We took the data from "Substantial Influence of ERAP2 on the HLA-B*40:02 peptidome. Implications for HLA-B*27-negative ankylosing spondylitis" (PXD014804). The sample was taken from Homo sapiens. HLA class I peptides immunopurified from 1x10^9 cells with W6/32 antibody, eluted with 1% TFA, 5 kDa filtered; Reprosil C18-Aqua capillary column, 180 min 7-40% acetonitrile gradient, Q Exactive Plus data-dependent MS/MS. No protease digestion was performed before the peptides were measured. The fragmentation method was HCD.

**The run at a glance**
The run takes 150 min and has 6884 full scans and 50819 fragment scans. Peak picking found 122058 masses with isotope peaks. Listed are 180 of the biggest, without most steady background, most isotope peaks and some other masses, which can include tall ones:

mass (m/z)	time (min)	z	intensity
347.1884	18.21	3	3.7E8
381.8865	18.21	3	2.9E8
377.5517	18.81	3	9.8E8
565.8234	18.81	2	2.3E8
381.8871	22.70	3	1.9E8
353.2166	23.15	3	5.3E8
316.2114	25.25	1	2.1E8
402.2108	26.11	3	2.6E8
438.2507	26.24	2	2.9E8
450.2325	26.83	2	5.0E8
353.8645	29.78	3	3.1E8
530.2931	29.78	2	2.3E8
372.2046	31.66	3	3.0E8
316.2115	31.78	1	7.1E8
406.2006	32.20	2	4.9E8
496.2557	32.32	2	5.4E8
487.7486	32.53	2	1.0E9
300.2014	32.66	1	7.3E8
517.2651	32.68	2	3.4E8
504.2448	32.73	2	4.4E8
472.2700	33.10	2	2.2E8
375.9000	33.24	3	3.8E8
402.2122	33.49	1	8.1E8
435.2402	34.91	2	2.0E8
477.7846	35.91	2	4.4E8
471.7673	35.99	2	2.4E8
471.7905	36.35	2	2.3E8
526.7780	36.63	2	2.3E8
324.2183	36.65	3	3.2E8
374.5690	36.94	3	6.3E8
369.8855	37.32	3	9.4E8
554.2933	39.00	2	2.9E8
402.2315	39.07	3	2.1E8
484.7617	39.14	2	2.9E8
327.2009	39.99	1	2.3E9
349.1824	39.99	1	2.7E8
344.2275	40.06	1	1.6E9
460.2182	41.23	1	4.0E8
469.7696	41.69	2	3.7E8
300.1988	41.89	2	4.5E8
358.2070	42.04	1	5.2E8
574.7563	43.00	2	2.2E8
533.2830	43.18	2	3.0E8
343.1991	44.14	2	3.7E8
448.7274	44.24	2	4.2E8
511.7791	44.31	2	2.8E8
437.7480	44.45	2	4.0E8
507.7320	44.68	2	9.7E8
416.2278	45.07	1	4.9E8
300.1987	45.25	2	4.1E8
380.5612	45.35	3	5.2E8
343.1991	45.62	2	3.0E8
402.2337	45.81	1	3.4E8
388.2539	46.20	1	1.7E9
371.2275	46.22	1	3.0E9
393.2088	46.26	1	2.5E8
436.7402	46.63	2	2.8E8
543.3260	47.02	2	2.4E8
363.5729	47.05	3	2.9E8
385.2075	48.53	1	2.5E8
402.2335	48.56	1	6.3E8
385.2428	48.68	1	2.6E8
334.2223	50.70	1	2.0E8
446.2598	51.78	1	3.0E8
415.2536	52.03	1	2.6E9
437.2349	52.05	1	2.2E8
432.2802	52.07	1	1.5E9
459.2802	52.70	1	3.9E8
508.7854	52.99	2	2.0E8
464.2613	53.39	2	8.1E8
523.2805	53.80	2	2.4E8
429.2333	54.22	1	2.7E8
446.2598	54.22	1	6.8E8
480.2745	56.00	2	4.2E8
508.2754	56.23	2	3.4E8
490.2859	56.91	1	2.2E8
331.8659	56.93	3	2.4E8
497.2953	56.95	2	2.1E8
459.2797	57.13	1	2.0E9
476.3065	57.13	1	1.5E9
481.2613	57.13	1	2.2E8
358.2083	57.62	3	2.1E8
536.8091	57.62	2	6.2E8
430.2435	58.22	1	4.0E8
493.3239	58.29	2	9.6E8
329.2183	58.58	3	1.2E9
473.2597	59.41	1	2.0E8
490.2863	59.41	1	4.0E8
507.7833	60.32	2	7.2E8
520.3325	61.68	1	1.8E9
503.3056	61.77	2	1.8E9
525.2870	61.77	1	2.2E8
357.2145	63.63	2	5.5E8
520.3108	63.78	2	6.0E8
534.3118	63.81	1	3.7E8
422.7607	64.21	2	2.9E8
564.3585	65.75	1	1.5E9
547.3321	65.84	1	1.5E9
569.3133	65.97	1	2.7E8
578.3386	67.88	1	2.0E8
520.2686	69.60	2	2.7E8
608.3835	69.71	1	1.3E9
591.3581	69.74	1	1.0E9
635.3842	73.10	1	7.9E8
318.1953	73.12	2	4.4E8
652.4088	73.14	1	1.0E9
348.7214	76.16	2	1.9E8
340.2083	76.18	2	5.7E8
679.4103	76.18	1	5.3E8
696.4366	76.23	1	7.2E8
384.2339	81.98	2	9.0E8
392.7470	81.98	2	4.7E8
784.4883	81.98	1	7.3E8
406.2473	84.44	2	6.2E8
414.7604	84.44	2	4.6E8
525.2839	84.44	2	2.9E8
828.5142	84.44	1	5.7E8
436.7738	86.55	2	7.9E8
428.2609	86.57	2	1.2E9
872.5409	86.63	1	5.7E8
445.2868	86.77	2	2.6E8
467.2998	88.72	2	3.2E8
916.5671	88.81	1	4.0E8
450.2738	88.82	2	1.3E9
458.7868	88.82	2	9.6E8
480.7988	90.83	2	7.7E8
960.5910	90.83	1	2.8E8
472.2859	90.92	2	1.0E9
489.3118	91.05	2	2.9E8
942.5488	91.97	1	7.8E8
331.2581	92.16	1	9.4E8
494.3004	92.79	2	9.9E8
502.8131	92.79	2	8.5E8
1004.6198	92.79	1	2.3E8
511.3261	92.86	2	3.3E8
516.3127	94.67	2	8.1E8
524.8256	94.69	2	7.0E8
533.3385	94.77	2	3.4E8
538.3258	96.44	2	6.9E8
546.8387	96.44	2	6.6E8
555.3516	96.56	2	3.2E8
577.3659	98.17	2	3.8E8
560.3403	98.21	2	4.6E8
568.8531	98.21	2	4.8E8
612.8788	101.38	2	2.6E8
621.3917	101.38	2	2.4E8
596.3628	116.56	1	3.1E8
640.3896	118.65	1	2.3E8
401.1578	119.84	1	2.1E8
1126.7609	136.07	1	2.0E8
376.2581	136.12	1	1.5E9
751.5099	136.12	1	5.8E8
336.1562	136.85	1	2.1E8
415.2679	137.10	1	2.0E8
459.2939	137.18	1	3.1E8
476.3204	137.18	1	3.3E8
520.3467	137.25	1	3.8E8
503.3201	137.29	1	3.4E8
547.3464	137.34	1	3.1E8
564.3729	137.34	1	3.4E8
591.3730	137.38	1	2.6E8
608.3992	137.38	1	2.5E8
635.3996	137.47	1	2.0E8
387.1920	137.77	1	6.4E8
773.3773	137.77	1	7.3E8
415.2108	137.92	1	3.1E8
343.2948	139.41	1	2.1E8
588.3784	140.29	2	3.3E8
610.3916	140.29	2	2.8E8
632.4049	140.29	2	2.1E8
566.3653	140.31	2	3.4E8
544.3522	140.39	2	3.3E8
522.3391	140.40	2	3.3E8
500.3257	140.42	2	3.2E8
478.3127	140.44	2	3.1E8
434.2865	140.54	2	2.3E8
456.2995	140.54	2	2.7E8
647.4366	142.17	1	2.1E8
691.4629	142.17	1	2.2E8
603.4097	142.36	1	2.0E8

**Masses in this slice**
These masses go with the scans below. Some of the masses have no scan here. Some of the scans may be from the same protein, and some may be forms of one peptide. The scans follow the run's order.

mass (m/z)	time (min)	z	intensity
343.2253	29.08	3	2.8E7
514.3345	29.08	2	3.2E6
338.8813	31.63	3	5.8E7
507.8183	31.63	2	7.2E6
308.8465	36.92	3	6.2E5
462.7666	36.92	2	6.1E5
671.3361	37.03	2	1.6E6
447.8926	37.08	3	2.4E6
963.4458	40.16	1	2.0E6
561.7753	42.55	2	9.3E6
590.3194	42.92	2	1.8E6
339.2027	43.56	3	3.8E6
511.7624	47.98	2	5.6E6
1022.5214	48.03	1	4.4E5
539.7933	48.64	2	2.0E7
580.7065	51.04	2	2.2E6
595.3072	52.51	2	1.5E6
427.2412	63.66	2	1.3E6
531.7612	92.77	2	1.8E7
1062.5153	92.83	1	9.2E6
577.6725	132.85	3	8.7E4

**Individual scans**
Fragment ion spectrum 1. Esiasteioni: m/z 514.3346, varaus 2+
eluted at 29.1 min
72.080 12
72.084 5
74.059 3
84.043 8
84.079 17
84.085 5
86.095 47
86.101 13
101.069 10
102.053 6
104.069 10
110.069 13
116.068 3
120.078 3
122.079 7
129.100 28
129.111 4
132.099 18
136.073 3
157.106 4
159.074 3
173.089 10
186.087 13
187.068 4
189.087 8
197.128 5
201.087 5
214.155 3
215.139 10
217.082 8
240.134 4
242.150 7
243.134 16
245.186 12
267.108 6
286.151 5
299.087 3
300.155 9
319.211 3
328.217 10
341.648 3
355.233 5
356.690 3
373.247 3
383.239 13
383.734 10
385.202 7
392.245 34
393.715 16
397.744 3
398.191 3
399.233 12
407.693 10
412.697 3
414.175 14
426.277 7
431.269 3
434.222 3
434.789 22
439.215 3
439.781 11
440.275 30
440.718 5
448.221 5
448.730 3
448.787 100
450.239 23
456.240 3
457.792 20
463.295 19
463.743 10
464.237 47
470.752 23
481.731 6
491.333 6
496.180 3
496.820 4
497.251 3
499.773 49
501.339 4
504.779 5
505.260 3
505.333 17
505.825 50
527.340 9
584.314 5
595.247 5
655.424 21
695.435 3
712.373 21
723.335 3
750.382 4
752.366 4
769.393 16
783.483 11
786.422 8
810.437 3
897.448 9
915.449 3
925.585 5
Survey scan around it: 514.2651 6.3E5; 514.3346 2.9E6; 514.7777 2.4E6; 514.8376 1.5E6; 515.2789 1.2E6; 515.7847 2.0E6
Putative IDs:
#1 REIKKQLL [confident]
Source protein: Cell division cycle protein 23 homolog (CDC23, Q9UJX2)
Ions assigned: 84.043 immonium E-H2O; 84.079 immonium K-NH3; 86.095 immonium L/I; 132.099 y1; 245.186 y2; 286.151 b2; 319.211 b5-H2O²⁺; 328.217 b5²⁺; 355.233 y3-H2O; 373.247 y3; 383.239 b6-H2O²⁺; 383.734 b6-NH3²⁺; 392.245 b6²⁺; 399.233 b3; 439.781 b7-H2O²⁺; 440.275 b7-NH3²⁺; 448.787 b7²⁺; 501.339 y4; 505.333 precursor-H2O²⁺; 505.825 precursor-NH3²⁺; 655.424 b5; 783.483 b6
Probable co-eluting peptide: LERQGQGQL/2 at m/z 514.78, with 243.134 b2; 584.314 b5; 712.373 b6; 769.393 b7; 786.422 y7; 897.448 b8

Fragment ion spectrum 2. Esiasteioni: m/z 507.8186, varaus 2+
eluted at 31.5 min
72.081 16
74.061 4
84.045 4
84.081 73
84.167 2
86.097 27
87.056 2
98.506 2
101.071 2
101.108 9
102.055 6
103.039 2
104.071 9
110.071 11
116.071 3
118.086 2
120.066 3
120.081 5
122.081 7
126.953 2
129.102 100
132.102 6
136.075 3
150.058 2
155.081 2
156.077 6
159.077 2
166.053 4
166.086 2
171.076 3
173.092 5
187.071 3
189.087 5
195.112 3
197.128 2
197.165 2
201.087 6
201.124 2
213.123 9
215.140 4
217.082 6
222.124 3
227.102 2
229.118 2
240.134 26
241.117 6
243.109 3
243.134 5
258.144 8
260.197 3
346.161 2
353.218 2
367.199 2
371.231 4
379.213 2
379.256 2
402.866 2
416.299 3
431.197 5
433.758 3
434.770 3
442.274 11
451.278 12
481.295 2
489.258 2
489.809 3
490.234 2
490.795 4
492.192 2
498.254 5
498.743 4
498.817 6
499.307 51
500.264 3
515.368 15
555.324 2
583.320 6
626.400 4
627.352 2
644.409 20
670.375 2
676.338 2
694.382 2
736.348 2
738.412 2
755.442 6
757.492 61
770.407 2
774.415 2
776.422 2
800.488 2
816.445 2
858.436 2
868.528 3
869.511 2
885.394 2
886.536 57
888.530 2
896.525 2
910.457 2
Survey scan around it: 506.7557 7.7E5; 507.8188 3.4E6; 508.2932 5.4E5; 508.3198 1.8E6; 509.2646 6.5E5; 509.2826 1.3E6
Putative IDs:
#1 KELEVRKL [confident]
Source protein: NADH dehydrogenase [ubiquinone] 1 beta subcomplex subunit 5, mitochondrial (NDUFB5, O43674)
Ions assigned: 72.081 immonium V; 84.045 immonium E-H2O; 84.081 immonium K-NH3; 86.097 immonium L/I; 101.108 a1; 102.055 immonium E; 132.102 y1; 201.124 int EV-CO; 215.140 int EL-CO; 229.118 int EV; 240.134 b2-H2O; 241.117 b2-NH3; 243.134 int EL; 258.144 b2; 260.197 y2; 353.218 b3-H2O; 371.231 b3; 379.256 y6²⁺; 416.299 y3; 433.758 b7-NH3²⁺; 434.770 y7-H2O²⁺; 442.274 b7²⁺; 498.817 precursor-H2O²⁺; 499.307 precursor-NH3²⁺; 515.368 y4; 626.400 y5-H2O; 644.409 y5; 738.412 b6-NH3; 755.442 b6; 757.492 y6; 868.528 y7-H2O; 869.511 y7-NH3; 886.536 y7

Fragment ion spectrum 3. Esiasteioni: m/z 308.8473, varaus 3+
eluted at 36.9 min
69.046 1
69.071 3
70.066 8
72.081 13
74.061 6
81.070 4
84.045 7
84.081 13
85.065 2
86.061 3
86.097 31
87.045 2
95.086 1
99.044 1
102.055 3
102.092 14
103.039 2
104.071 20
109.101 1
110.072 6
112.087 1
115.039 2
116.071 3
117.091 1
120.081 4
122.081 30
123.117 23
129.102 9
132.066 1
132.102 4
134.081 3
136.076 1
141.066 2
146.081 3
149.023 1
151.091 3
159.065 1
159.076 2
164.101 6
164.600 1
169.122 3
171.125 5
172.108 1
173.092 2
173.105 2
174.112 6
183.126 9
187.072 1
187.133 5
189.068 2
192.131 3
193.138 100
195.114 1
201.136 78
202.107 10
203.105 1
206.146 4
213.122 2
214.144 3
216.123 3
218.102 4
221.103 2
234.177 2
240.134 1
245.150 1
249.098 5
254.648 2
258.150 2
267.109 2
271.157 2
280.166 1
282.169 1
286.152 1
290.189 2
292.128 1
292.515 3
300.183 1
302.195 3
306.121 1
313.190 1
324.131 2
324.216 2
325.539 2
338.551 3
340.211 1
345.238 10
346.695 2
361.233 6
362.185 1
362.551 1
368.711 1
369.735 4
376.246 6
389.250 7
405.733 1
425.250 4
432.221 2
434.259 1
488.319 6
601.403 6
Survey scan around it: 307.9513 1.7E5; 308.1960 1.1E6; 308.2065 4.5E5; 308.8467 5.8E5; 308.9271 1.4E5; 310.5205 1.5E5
Putative IDs:
#1 GEHLVRTI [fairly confident]
#2 EGHLRSIL [doubtful]
The evidence is split between these peptides.
Source protein: Threonine aspartase 1 (TASP1, Q9H6P5)
Ions assigned, taking the likeliest candidate: 72.081 immonium V; 74.061 immonium T; 84.045 immonium E-H2O; 86.097 immonium L/I; 102.055 immonium E; 110.072 immonium H; 112.087 immonium R-NH3; 132.102 y1; 159.076 a2; 187.072 b2; 306.121 b3-H2O; 324.131 b3; 346.695 b6²⁺; 369.735 y6²⁺; 389.250 y3; 425.250 y7-H2O²⁺; 434.259 y7²⁺; 488.319 y4; 601.403 y5

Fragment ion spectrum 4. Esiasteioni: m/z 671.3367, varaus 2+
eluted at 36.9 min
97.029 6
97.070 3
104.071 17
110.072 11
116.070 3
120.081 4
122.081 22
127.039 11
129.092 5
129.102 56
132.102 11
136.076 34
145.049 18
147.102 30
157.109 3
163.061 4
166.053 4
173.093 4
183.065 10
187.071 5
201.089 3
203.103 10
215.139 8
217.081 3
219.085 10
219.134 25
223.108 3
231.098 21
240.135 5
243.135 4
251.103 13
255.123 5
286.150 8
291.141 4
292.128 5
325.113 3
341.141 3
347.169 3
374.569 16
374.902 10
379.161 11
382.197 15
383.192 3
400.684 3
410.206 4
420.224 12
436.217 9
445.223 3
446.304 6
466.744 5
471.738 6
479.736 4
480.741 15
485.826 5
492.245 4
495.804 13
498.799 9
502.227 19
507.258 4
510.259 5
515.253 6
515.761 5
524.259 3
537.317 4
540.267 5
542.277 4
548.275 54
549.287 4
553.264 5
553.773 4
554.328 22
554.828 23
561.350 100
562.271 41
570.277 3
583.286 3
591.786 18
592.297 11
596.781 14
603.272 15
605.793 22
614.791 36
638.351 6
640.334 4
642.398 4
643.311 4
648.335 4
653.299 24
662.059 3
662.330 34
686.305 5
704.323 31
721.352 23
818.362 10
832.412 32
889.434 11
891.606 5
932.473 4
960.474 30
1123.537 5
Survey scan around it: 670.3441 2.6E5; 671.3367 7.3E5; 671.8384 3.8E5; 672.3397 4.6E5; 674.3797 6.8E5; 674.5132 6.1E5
Putative IDs:
#1 RESETTKGAYSL [confident]
Source protein: Tyrosine-protein kinase Yes (YES1, P07947) (or a close relative)
Ions assigned: 132.102 y1; 136.076 immonium Y; 219.134 y2; 286.150 b2; 292.128 int GAY; 379.161 int GAYS; 382.197 y3; 420.224 int KGAY; 436.217 b8-H2O²⁺; 445.223 b8²⁺; 471.738 b9-H2O²⁺; 480.741 b9²⁺; 492.245 y5-H2O; 502.227 b4; 510.259 y5; 553.264 b10-H2O²⁺; 562.271 b10²⁺; 596.781 b11-H2O²⁺; 603.272 b5; 605.793 b11²⁺; 638.351 y6; 662.330 precursor-H2O²⁺; 686.305 b6-H2O; 704.323 b6; 832.412 b7; 889.434 b8; 932.473 a9; 960.474 b9; 1123.537 b10

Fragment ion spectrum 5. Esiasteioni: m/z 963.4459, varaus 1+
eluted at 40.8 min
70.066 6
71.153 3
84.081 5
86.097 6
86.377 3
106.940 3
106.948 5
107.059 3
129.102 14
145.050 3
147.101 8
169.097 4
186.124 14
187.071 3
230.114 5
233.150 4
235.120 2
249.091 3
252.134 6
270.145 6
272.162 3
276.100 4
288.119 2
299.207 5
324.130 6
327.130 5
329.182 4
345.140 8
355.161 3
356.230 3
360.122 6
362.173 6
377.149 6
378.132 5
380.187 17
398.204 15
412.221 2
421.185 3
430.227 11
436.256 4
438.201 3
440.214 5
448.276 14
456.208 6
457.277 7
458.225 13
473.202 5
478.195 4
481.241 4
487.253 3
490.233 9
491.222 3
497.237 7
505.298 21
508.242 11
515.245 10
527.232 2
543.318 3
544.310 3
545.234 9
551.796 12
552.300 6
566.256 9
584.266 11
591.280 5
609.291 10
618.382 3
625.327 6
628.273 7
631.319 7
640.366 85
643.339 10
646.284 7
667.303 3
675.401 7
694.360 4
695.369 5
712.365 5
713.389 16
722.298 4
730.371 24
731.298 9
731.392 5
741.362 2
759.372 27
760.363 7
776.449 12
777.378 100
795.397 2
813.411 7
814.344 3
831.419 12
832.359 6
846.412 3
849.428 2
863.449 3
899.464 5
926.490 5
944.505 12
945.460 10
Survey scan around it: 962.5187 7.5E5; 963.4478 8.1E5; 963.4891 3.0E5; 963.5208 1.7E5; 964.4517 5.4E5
Putative IDs:
#1 GEPATQM[+15.9949]TL [confident]
Source protein: DNA-directed RNA polymerase II subunit RPB1 (POLR2A, P24928)
Ions assigned: 70.066 immonium P; 86.097 immonium L/I; 187.071 b2; 233.150 y2; 252.134 int PAT-H2O; 270.145 int PAT; 355.161 b4; 362.173 y3-H2O; 377.149 int TQM[+15.9949]; 380.187 y3; 398.204 int PATQ; 438.201 b5-H2O; 456.208 b5; 478.195 int TQM[+15.9949]T; 490.233 y4-H2O; 491.222 y4-NH3; 508.242 y4; 545.234 int PATQM[+15.9949]; 566.256 b6-H2O; 584.266 b6; 591.280 y5-H2O; 609.291 y5; 646.284 int PATQM[+15.9949]T; 667.303 b7-CH4SO; 731.298 b7; 759.372 y7-H2O; 760.363 y7-NH3; 777.378 y7; 814.344 b8-H2O; 832.359 b8

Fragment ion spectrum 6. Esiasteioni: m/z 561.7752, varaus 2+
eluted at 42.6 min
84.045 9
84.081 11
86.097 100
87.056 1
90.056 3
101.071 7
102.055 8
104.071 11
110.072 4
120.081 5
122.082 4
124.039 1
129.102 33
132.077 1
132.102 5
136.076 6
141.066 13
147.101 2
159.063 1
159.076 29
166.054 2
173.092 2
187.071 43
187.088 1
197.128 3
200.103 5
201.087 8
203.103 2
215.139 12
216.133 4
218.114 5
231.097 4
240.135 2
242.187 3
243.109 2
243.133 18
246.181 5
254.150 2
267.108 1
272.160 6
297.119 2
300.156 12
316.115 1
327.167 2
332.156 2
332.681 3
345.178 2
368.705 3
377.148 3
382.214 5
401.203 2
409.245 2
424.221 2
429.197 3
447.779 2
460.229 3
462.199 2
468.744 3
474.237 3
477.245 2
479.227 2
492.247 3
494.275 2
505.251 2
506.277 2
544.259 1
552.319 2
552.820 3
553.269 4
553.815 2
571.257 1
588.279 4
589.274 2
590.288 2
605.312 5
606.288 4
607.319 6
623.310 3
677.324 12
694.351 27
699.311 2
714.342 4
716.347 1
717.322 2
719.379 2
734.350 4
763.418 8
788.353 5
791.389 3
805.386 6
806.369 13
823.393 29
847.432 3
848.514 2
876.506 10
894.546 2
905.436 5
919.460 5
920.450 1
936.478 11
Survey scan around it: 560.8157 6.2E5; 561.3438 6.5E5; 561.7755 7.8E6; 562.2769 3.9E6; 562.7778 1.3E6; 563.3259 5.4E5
Putative IDs:
#1 GEIESKFNQA [confident]
Source protein: DNA-directed RNA polymerase II subunit RPB1 (POLR2A, P24928)
Ions assigned: 84.045 immonium E-H2O; 84.081 immonium K-NH3; 86.097 immonium L/I; 87.056 immonium N; 90.056 y1; 101.071 immonium Q; 102.055 immonium E; 120.081 immonium F; 159.076 a2; 187.071 b2; 200.103 y2-H2O; 201.087 y2-NH3; 215.139 int EI-CO; 216.133 int SK; 218.114 y2; 243.109 int NQ; 243.133 int EI; 272.160 a3; 300.156 b3; 327.167 int ESK-H2O; 332.156 y3; 345.178 int ESK; 401.203 a4; 429.197 b4; 460.229 y8-NH3²⁺; 462.199 y4-NH3; 468.744 y8²⁺; 477.245 int SKFN; 479.227 y4; 492.247 int ESKF; 590.288 y5-NH3; 607.319 y5; 677.324 y6-NH3; 694.351 y6; 791.389 b7; 805.386 y7-H2O; 806.369 y7-NH3; 823.393 y7; 905.436 b8; 919.460 y8-NH3; 936.478 y8

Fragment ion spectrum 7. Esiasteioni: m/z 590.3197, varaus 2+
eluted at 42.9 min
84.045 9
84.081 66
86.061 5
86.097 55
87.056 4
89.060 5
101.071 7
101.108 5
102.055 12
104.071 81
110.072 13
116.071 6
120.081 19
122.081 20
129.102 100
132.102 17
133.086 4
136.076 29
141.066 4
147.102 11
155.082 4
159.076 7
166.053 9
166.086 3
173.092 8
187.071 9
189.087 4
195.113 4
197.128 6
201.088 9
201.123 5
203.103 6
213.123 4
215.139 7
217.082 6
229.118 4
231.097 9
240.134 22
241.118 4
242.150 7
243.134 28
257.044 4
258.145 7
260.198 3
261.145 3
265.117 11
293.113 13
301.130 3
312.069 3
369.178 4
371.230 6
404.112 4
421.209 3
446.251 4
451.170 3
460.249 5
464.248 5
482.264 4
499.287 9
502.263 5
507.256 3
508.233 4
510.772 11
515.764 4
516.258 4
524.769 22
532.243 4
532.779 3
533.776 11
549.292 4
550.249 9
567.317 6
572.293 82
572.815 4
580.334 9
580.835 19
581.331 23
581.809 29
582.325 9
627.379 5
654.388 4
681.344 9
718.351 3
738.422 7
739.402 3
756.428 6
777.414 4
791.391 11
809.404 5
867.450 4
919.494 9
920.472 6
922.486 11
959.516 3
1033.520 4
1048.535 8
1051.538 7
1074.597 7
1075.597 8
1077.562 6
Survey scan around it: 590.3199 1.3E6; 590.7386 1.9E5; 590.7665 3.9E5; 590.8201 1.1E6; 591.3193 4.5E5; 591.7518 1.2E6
Putative IDs:
#1 KELQKEYEI [confident]
Source protein: Golgin subfamily B member 1 (GOLGB1, Q14789)
Ions assigned: 84.045 immonium E-H2O; 84.081 immonium K-NH3; 86.097 immonium L/I; 101.071 immonium Q; 101.108 a1; 102.055 immonium E; 132.102 y1; 136.076 immonium Y; 240.134 b2-H2O; 241.118 b2-NH3; 243.134 y2-H2O; 258.145 b2; 261.145 y2; 371.230 b3; 421.209 int KEY; 460.249 b7²⁺; 482.264 b4-NH3; 499.287 b4; 515.764 b8-H2O²⁺; 516.258 b8-NH3²⁺; 524.769 b8²⁺; 550.249 int KEYE; 581.809 precursor-NH3²⁺; 627.379 b5; 681.344 y5; 738.422 b6-H2O; 739.402 b6-NH3; 756.428 b6; 791.391 y6-H2O; 809.404 y6; 919.494 b7; 922.486 y7; 1033.520 y8-H2O; 1048.535 b8; 1051.538 y8

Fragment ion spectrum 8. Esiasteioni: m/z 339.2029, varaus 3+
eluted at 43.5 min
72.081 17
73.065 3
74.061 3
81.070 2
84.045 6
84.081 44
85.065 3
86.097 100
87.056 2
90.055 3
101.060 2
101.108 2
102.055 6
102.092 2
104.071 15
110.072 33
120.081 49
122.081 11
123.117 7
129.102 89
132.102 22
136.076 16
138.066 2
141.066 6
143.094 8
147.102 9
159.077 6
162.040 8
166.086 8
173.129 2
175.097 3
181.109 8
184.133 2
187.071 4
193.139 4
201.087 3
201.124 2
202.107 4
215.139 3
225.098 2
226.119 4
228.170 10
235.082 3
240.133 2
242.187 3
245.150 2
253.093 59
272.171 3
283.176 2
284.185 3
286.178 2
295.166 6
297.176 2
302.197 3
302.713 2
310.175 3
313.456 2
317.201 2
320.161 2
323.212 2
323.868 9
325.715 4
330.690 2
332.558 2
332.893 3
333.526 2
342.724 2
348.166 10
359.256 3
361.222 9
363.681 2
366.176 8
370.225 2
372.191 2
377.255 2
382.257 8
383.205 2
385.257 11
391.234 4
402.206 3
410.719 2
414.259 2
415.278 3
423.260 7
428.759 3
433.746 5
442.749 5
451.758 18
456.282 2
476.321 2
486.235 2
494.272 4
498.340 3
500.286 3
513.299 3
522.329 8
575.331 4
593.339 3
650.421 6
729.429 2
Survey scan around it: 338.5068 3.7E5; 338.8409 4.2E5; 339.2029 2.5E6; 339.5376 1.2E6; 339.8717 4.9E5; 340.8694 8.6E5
Putative IDs:
#1 HDLKVKYL [confident]
Source protein: Tyrosine-protein kinase JAK1 (JAK1, P23458)
Ions assigned: 72.081 immonium V; 84.081 immonium K-NH3; 86.097 immonium L/I; 101.108 immonium K; 110.072 immonium H; 132.102 y1; 136.076 immonium Y; 225.098 a2; 228.170 int KV; 235.082 b2-H2O; 242.187 int LK; 253.093 b2; 295.166 y2; 297.176 b5²⁺; 317.201 y5-NH3²⁺; 325.715 y5²⁺; 333.526 precursor-NH3³⁺; 348.166 b3-H2O; 361.222 b6²⁺; 366.176 b3; 382.257 y6²⁺; 391.234 int VKY; 423.260 y3; 433.746 b7-H2O²⁺; 442.749 b7²⁺; 456.282 int DLKV; 494.272 b4; 522.329 y4; 575.331 b5-H2O; 593.339 b5; 650.421 y5

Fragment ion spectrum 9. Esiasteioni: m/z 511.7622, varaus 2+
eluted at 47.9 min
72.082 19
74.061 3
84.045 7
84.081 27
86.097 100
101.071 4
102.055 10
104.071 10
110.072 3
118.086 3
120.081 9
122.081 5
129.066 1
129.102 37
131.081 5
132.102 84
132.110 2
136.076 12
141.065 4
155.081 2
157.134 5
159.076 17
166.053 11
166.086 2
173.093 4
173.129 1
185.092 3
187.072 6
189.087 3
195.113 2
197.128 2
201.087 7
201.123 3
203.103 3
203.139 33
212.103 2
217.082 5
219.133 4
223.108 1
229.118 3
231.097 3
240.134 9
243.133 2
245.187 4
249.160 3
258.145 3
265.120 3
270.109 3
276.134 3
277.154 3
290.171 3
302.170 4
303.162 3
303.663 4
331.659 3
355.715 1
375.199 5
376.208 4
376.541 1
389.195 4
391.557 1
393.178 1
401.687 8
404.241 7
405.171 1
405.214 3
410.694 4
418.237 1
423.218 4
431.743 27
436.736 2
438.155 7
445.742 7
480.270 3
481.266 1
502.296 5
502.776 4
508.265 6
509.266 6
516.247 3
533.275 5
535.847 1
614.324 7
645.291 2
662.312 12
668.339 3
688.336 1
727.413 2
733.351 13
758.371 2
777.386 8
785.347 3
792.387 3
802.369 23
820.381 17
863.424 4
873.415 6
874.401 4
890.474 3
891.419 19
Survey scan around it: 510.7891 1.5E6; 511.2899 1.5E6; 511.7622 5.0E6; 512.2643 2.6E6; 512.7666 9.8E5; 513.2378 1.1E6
Putative IDs:
#1 KEFQEASAL [confident]
Source protein: G-protein coupled receptor 35 (GPR35, Q9HC97)
Ions assigned: 84.045 immonium E-H2O; 84.081 immonium K-NH3; 86.097 immonium L/I; 101.071 immonium Q; 102.055 immonium E; 120.081 immonium F; 131.081 int AS-CO; 132.102 y1; 141.065 int AS-H2O; 159.076 int AS; 173.093 int EA-CO; 201.087 int EA; 203.139 y2; 240.134 b2-H2O; 258.145 b2; 276.134 int FQ; 290.171 y3; 331.659 b5²⁺; 401.687 b7-H2O²⁺; 405.214 b3; 410.694 b7²⁺; 516.247 b4-NH3; 533.275 b4; 645.291 b5-NH3; 662.312 b5; 733.351 b6; 792.387 a7; 802.369 b7-H2O; 820.381 b7; 863.424 a8; 873.415 b8-H2O; 874.401 b8-NH3; 891.419 b8

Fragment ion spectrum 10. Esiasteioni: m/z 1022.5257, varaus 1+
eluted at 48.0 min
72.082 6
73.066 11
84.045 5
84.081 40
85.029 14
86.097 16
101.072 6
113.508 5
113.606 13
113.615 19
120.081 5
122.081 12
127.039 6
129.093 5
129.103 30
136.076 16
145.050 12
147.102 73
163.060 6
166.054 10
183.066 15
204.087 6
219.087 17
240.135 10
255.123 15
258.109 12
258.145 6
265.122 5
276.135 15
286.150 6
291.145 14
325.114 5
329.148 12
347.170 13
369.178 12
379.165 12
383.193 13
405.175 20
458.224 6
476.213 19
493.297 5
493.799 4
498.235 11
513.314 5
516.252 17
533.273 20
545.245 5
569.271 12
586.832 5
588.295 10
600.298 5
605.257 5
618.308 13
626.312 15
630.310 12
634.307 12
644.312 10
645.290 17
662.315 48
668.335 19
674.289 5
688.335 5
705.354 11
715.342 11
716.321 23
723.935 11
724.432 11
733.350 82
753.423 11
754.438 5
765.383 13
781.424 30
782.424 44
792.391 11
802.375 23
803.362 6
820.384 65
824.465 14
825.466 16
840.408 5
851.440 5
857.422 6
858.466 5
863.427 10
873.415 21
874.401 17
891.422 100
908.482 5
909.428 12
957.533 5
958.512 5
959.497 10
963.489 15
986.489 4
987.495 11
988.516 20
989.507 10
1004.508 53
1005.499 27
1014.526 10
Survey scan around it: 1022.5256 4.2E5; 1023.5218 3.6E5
The same neutral mass as scan 9, in a different charge state and at about the same time. Shared peaks include scan 9's b2, b4, b5, b6, b7 and b8.
Putative IDs:
#1 KEFQEASAL [fairly confident]
Source protein: G-protein coupled receptor 35 (GPR35, Q9HC97)
Ions assigned: 84.045 immonium E-H2O; 84.081 immonium K-NH3; 86.097 immonium L/I; 101.072 immonium Q; 120.081 immonium F; 258.145 b2; 329.148 int QEA; 405.175 int EFQ; 476.213 int FQEA; 516.252 b4-NH3; 533.273 b4; 600.298 y6-H2O; 618.308 y6; 644.312 b5-H2O; 645.290 b5-NH3; 662.315 b5; 705.354 a6; 715.342 b6-H2O; 716.321 b6-NH3; 733.350 b6; 765.383 y7; 792.391 a7; 802.375 b7-H2O; 803.362 b7-NH3; 820.384 b7; 863.427 a8; 873.415 b8-H2O; 874.401 b8-NH3; 891.422 b8; 1004.508 precursor-H2O; 1005.499 precursor-NH3

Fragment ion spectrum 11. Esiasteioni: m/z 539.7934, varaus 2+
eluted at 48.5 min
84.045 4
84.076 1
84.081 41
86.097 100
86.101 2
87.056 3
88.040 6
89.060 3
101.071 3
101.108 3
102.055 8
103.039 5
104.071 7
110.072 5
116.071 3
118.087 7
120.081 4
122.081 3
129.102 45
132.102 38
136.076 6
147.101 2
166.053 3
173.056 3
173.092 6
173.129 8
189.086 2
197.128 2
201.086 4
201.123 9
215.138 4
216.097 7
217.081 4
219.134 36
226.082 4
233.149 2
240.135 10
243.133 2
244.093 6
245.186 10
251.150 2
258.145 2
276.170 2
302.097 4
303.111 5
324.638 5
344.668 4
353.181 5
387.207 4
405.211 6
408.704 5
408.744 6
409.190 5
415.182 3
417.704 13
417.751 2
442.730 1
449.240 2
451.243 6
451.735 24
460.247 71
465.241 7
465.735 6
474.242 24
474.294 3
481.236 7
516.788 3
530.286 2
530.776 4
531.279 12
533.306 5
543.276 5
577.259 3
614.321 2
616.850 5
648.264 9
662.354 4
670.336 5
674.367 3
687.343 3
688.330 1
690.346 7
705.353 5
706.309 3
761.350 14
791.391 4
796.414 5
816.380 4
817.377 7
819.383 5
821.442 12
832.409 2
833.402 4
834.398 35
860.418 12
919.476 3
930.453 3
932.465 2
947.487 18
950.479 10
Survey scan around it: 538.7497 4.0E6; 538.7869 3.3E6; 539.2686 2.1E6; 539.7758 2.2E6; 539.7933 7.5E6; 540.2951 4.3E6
Putative IDs:
#1 KEFKGDEIL [confident]
Source protein: RING-type E3 ubiquitin-protein ligase PPIL2 (PPIL2, Q13356)
Ions assigned: 84.045 immonium E-H2O; 84.081 immonium K-NH3; 86.097 immonium L/I; 88.040 immonium D; 101.108 a1; 102.055 immonium E; 120.081 immonium F; 132.102 y1; 173.056 int GD; 215.138 int EI-CO; 240.135 b2-H2O; 243.133 int EI; 245.186 y2; 258.145 b2; 276.170 int FK; 302.097 int GDE; 344.668 b6-NH3²⁺; 353.181 b6²⁺; 387.207 b3-H2O; 405.211 b3; 408.704 b7-H2O²⁺; 409.190 b7-NH3²⁺; 415.182 int GDEI; 417.704 b7²⁺; 465.241 b8-H2O²⁺; 465.735 b8-NH3²⁺; 474.242 b8²⁺; 531.279 precursor-NH3²⁺; 533.306 b4; 674.367 y6; 687.343 b6-H2O; 688.330 b6-NH3; 705.353 b6; 816.380 b7-H2O; 817.377 b7-NH3; 821.442 y7; 834.398 b7; 930.453 b8-NH3; 932.465 y8-H2O; 947.487 b8; 950.479 y8

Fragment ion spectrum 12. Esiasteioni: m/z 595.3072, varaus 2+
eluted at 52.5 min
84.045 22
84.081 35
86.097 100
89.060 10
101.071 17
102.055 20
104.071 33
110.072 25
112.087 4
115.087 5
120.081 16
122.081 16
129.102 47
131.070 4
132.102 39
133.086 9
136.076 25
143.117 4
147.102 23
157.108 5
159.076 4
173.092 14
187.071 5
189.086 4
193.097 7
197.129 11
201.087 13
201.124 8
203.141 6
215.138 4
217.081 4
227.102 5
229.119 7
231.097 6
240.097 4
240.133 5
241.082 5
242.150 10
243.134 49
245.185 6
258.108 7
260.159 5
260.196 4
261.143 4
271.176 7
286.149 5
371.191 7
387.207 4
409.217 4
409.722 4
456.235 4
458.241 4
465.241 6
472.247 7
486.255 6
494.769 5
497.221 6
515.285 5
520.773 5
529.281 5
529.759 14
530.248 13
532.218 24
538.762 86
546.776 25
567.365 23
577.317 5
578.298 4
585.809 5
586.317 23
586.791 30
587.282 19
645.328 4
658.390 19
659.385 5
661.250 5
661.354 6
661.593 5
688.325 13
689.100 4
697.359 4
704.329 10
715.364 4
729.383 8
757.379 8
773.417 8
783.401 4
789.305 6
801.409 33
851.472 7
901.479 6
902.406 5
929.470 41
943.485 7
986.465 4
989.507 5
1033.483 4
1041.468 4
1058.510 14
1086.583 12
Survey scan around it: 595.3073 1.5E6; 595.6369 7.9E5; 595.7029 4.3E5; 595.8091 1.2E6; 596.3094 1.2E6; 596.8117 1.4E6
Putative IDs:
#1 AETRETLQEL [confident]
Source protein: RING-type E3 ubiquitin-protein ligase PPIL2 (PPIL2, Q13356)
Ions assigned: 84.045 immonium E-H2O; 86.097 immonium L/I; 101.071 immonium Q; 102.055 immonium E; 112.087 immonium R-NH3; 132.102 y1; 173.092 a2; 201.087 b2; 243.134 y2-H2O; 261.143 y2; 371.191 y3-H2O; 456.235 b8-H2O²⁺; 458.241 b4; 465.241 b8²⁺; 529.759 b9²⁺; 586.791 precursor-NH3²⁺; 587.282 b5; 688.325 b6; 773.417 a7; 783.401 b7-H2O; 801.409 b7; 901.479 a8; 929.470 b8; 1058.510 b9

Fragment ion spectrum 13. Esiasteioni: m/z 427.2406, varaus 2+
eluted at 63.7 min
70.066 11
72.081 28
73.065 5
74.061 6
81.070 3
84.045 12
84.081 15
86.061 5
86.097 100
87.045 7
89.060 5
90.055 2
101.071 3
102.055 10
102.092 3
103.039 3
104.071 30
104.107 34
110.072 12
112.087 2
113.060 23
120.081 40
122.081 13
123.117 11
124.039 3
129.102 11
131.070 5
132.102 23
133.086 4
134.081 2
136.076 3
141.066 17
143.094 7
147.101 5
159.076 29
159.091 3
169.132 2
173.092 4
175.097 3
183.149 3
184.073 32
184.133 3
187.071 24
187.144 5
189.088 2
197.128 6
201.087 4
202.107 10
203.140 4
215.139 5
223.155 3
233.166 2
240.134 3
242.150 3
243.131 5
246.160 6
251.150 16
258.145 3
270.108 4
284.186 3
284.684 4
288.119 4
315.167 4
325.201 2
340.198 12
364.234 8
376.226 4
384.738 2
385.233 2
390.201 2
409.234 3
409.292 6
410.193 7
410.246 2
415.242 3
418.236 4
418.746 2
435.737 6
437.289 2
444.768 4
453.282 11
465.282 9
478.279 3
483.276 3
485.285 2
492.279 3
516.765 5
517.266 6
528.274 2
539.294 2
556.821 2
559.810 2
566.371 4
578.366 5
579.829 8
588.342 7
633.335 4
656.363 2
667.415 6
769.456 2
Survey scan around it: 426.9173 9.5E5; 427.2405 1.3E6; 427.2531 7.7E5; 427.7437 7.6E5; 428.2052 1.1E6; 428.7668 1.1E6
Putative IDs:
#1 GETLLHIA [fairly confident]
Source protein: BRCA1-associated RING domain protein 1 (BARD1, Q99728)
Ions assigned: 74.061 immonium T; 84.045 immonium E-H2O; 86.097 immonium L/I; 90.055 y1; 102.055 immonium E; 110.072 immonium H; 159.076 a2; 187.071 b2; 203.140 y2; 270.108 b3-H2O; 288.119 b3; 325.201 y6-H2O²⁺; 340.198 y3; 364.234 int LLH; 418.236 precursor-H2O²⁺; 453.282 y4; 465.282 int TLLH; 566.371 y5; 633.335 b6-H2O; 667.415 y6

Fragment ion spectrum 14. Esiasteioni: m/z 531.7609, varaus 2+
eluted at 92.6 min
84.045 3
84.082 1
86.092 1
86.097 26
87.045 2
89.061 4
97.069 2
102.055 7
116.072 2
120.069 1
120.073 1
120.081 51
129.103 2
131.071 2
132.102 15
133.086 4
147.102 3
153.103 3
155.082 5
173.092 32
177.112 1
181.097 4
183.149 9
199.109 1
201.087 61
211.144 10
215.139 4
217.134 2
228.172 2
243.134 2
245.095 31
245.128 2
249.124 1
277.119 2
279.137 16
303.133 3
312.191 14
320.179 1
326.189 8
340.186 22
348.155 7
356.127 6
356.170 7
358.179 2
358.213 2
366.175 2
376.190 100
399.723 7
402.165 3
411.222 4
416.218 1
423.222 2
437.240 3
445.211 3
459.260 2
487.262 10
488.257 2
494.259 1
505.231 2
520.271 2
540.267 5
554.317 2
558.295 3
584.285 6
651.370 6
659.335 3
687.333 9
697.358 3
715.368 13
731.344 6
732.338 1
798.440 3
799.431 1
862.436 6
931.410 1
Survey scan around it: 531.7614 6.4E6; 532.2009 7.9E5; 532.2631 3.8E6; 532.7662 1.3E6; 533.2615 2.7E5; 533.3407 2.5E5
Putative IDs:
#1 AEFPLEPM[+15.9949]L [confident]
Source protein: ATP-dependent RNA helicase DHX8 (DHX8, Q14562)
Ions assigned: 84.045 immonium E-H2O; 86.097 immonium L/I; 102.055 immonium E; 120.081 immonium F; 132.102 y1; 173.092 a2; 183.149 int PL-CO; 201.087 b2; 211.144 int PL; 215.139 y2-CH4SO; 217.134 int FP-CO; 243.134 int LE; 245.095 int PM[+15.9949]; 245.128 int FP; 249.124 int EF-CO; 277.119 int EF; 279.137 y2; 312.191 y3-CH4SO; 340.186 int PLE; 348.155 b3; 358.179 y3-H2O; 358.213 int FPL; 376.190 y3; 437.240 int PLEP; 445.211 b4; 505.231 y4; 554.317 y5-CH4SO; 558.295 b5; 651.370 y6-CH4SO; 659.335 a6; 687.333 b6; 697.358 y6-H2O; 715.368 y6; 798.440 y7-CH4SO; 862.436 y7

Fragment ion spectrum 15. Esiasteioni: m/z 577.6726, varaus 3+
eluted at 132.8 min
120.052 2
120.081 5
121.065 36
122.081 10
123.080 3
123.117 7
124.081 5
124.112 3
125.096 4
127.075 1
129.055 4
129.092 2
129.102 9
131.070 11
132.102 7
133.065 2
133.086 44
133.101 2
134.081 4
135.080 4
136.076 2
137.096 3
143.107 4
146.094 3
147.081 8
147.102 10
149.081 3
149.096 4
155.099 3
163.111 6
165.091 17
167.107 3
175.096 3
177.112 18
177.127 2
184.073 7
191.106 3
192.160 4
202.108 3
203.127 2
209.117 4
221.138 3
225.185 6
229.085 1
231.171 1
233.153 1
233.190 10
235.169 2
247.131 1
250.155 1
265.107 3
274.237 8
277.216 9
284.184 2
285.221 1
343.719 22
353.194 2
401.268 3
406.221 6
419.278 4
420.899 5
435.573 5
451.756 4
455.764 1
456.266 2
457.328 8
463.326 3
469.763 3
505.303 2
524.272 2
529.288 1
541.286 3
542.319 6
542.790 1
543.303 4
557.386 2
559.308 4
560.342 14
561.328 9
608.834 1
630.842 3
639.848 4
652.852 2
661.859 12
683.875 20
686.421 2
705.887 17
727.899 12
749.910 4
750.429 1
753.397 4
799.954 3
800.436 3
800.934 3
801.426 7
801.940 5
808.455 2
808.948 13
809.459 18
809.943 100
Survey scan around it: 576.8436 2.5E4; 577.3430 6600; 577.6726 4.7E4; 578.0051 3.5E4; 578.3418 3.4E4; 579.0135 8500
Putative IDs: none found

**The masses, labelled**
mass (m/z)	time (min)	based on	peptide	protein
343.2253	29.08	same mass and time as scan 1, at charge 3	REIKKQLL	CDC23
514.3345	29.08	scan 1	REIKKQLL	CDC23
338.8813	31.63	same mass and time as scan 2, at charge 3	KELEVRKL	NDUFB5
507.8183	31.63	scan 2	KELEVRKL	NDUFB5
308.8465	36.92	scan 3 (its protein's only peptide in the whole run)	GEHLVRTI	TASP1 (rests on one peptide)
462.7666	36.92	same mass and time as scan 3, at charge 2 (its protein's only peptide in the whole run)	GEHLVRTI	TASP1 (rests on one peptide)
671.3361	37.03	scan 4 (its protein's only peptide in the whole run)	RESETTKGAYSL	YES1 (or a close relative) (rests on one peptide)
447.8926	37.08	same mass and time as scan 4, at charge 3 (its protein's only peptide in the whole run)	RESETTKGAYSL	YES1 (or a close relative) (rests on one peptide)
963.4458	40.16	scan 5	GEPATQM[+15.9949]TL	POLR2A
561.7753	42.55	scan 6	GEIESKFNQA	POLR2A
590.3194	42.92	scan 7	KELQKEYEI	GOLGB1
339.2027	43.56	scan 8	HDLKVKYL	JAK1
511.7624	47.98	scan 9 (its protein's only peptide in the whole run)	KEFQEASAL	GPR35 (rests on one peptide)
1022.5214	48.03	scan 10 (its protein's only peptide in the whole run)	KEFQEASAL	GPR35 (rests on one peptide)
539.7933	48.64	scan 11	KEFKGDEIL	PPIL2
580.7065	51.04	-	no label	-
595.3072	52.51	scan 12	AETRETLQEL	PPIL2
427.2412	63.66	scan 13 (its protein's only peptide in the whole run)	GETLLHIA	BARD1 (rests on one peptide)
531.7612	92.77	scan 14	AEFPLEPM[+15.9949]L	DHX8
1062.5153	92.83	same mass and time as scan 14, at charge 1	AEFPLEPM[+15.9949]L	DHX8
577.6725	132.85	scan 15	no label	-

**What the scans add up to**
- Scans 5 and 6: 2 peptides of DNA-directed RNA polymerase II subunit RPB1 (POLR2A, P24928). These scans cover residues 1070-1079 and 1096-1104 of its 1970 residues.
- Scans 11 and 12: 2 peptides of RING-type E3 ubiquitin-protein ligase PPIL2 (PPIL2, Q13356). These scans cover residues 202-211 and 213-221 of its 520 residues.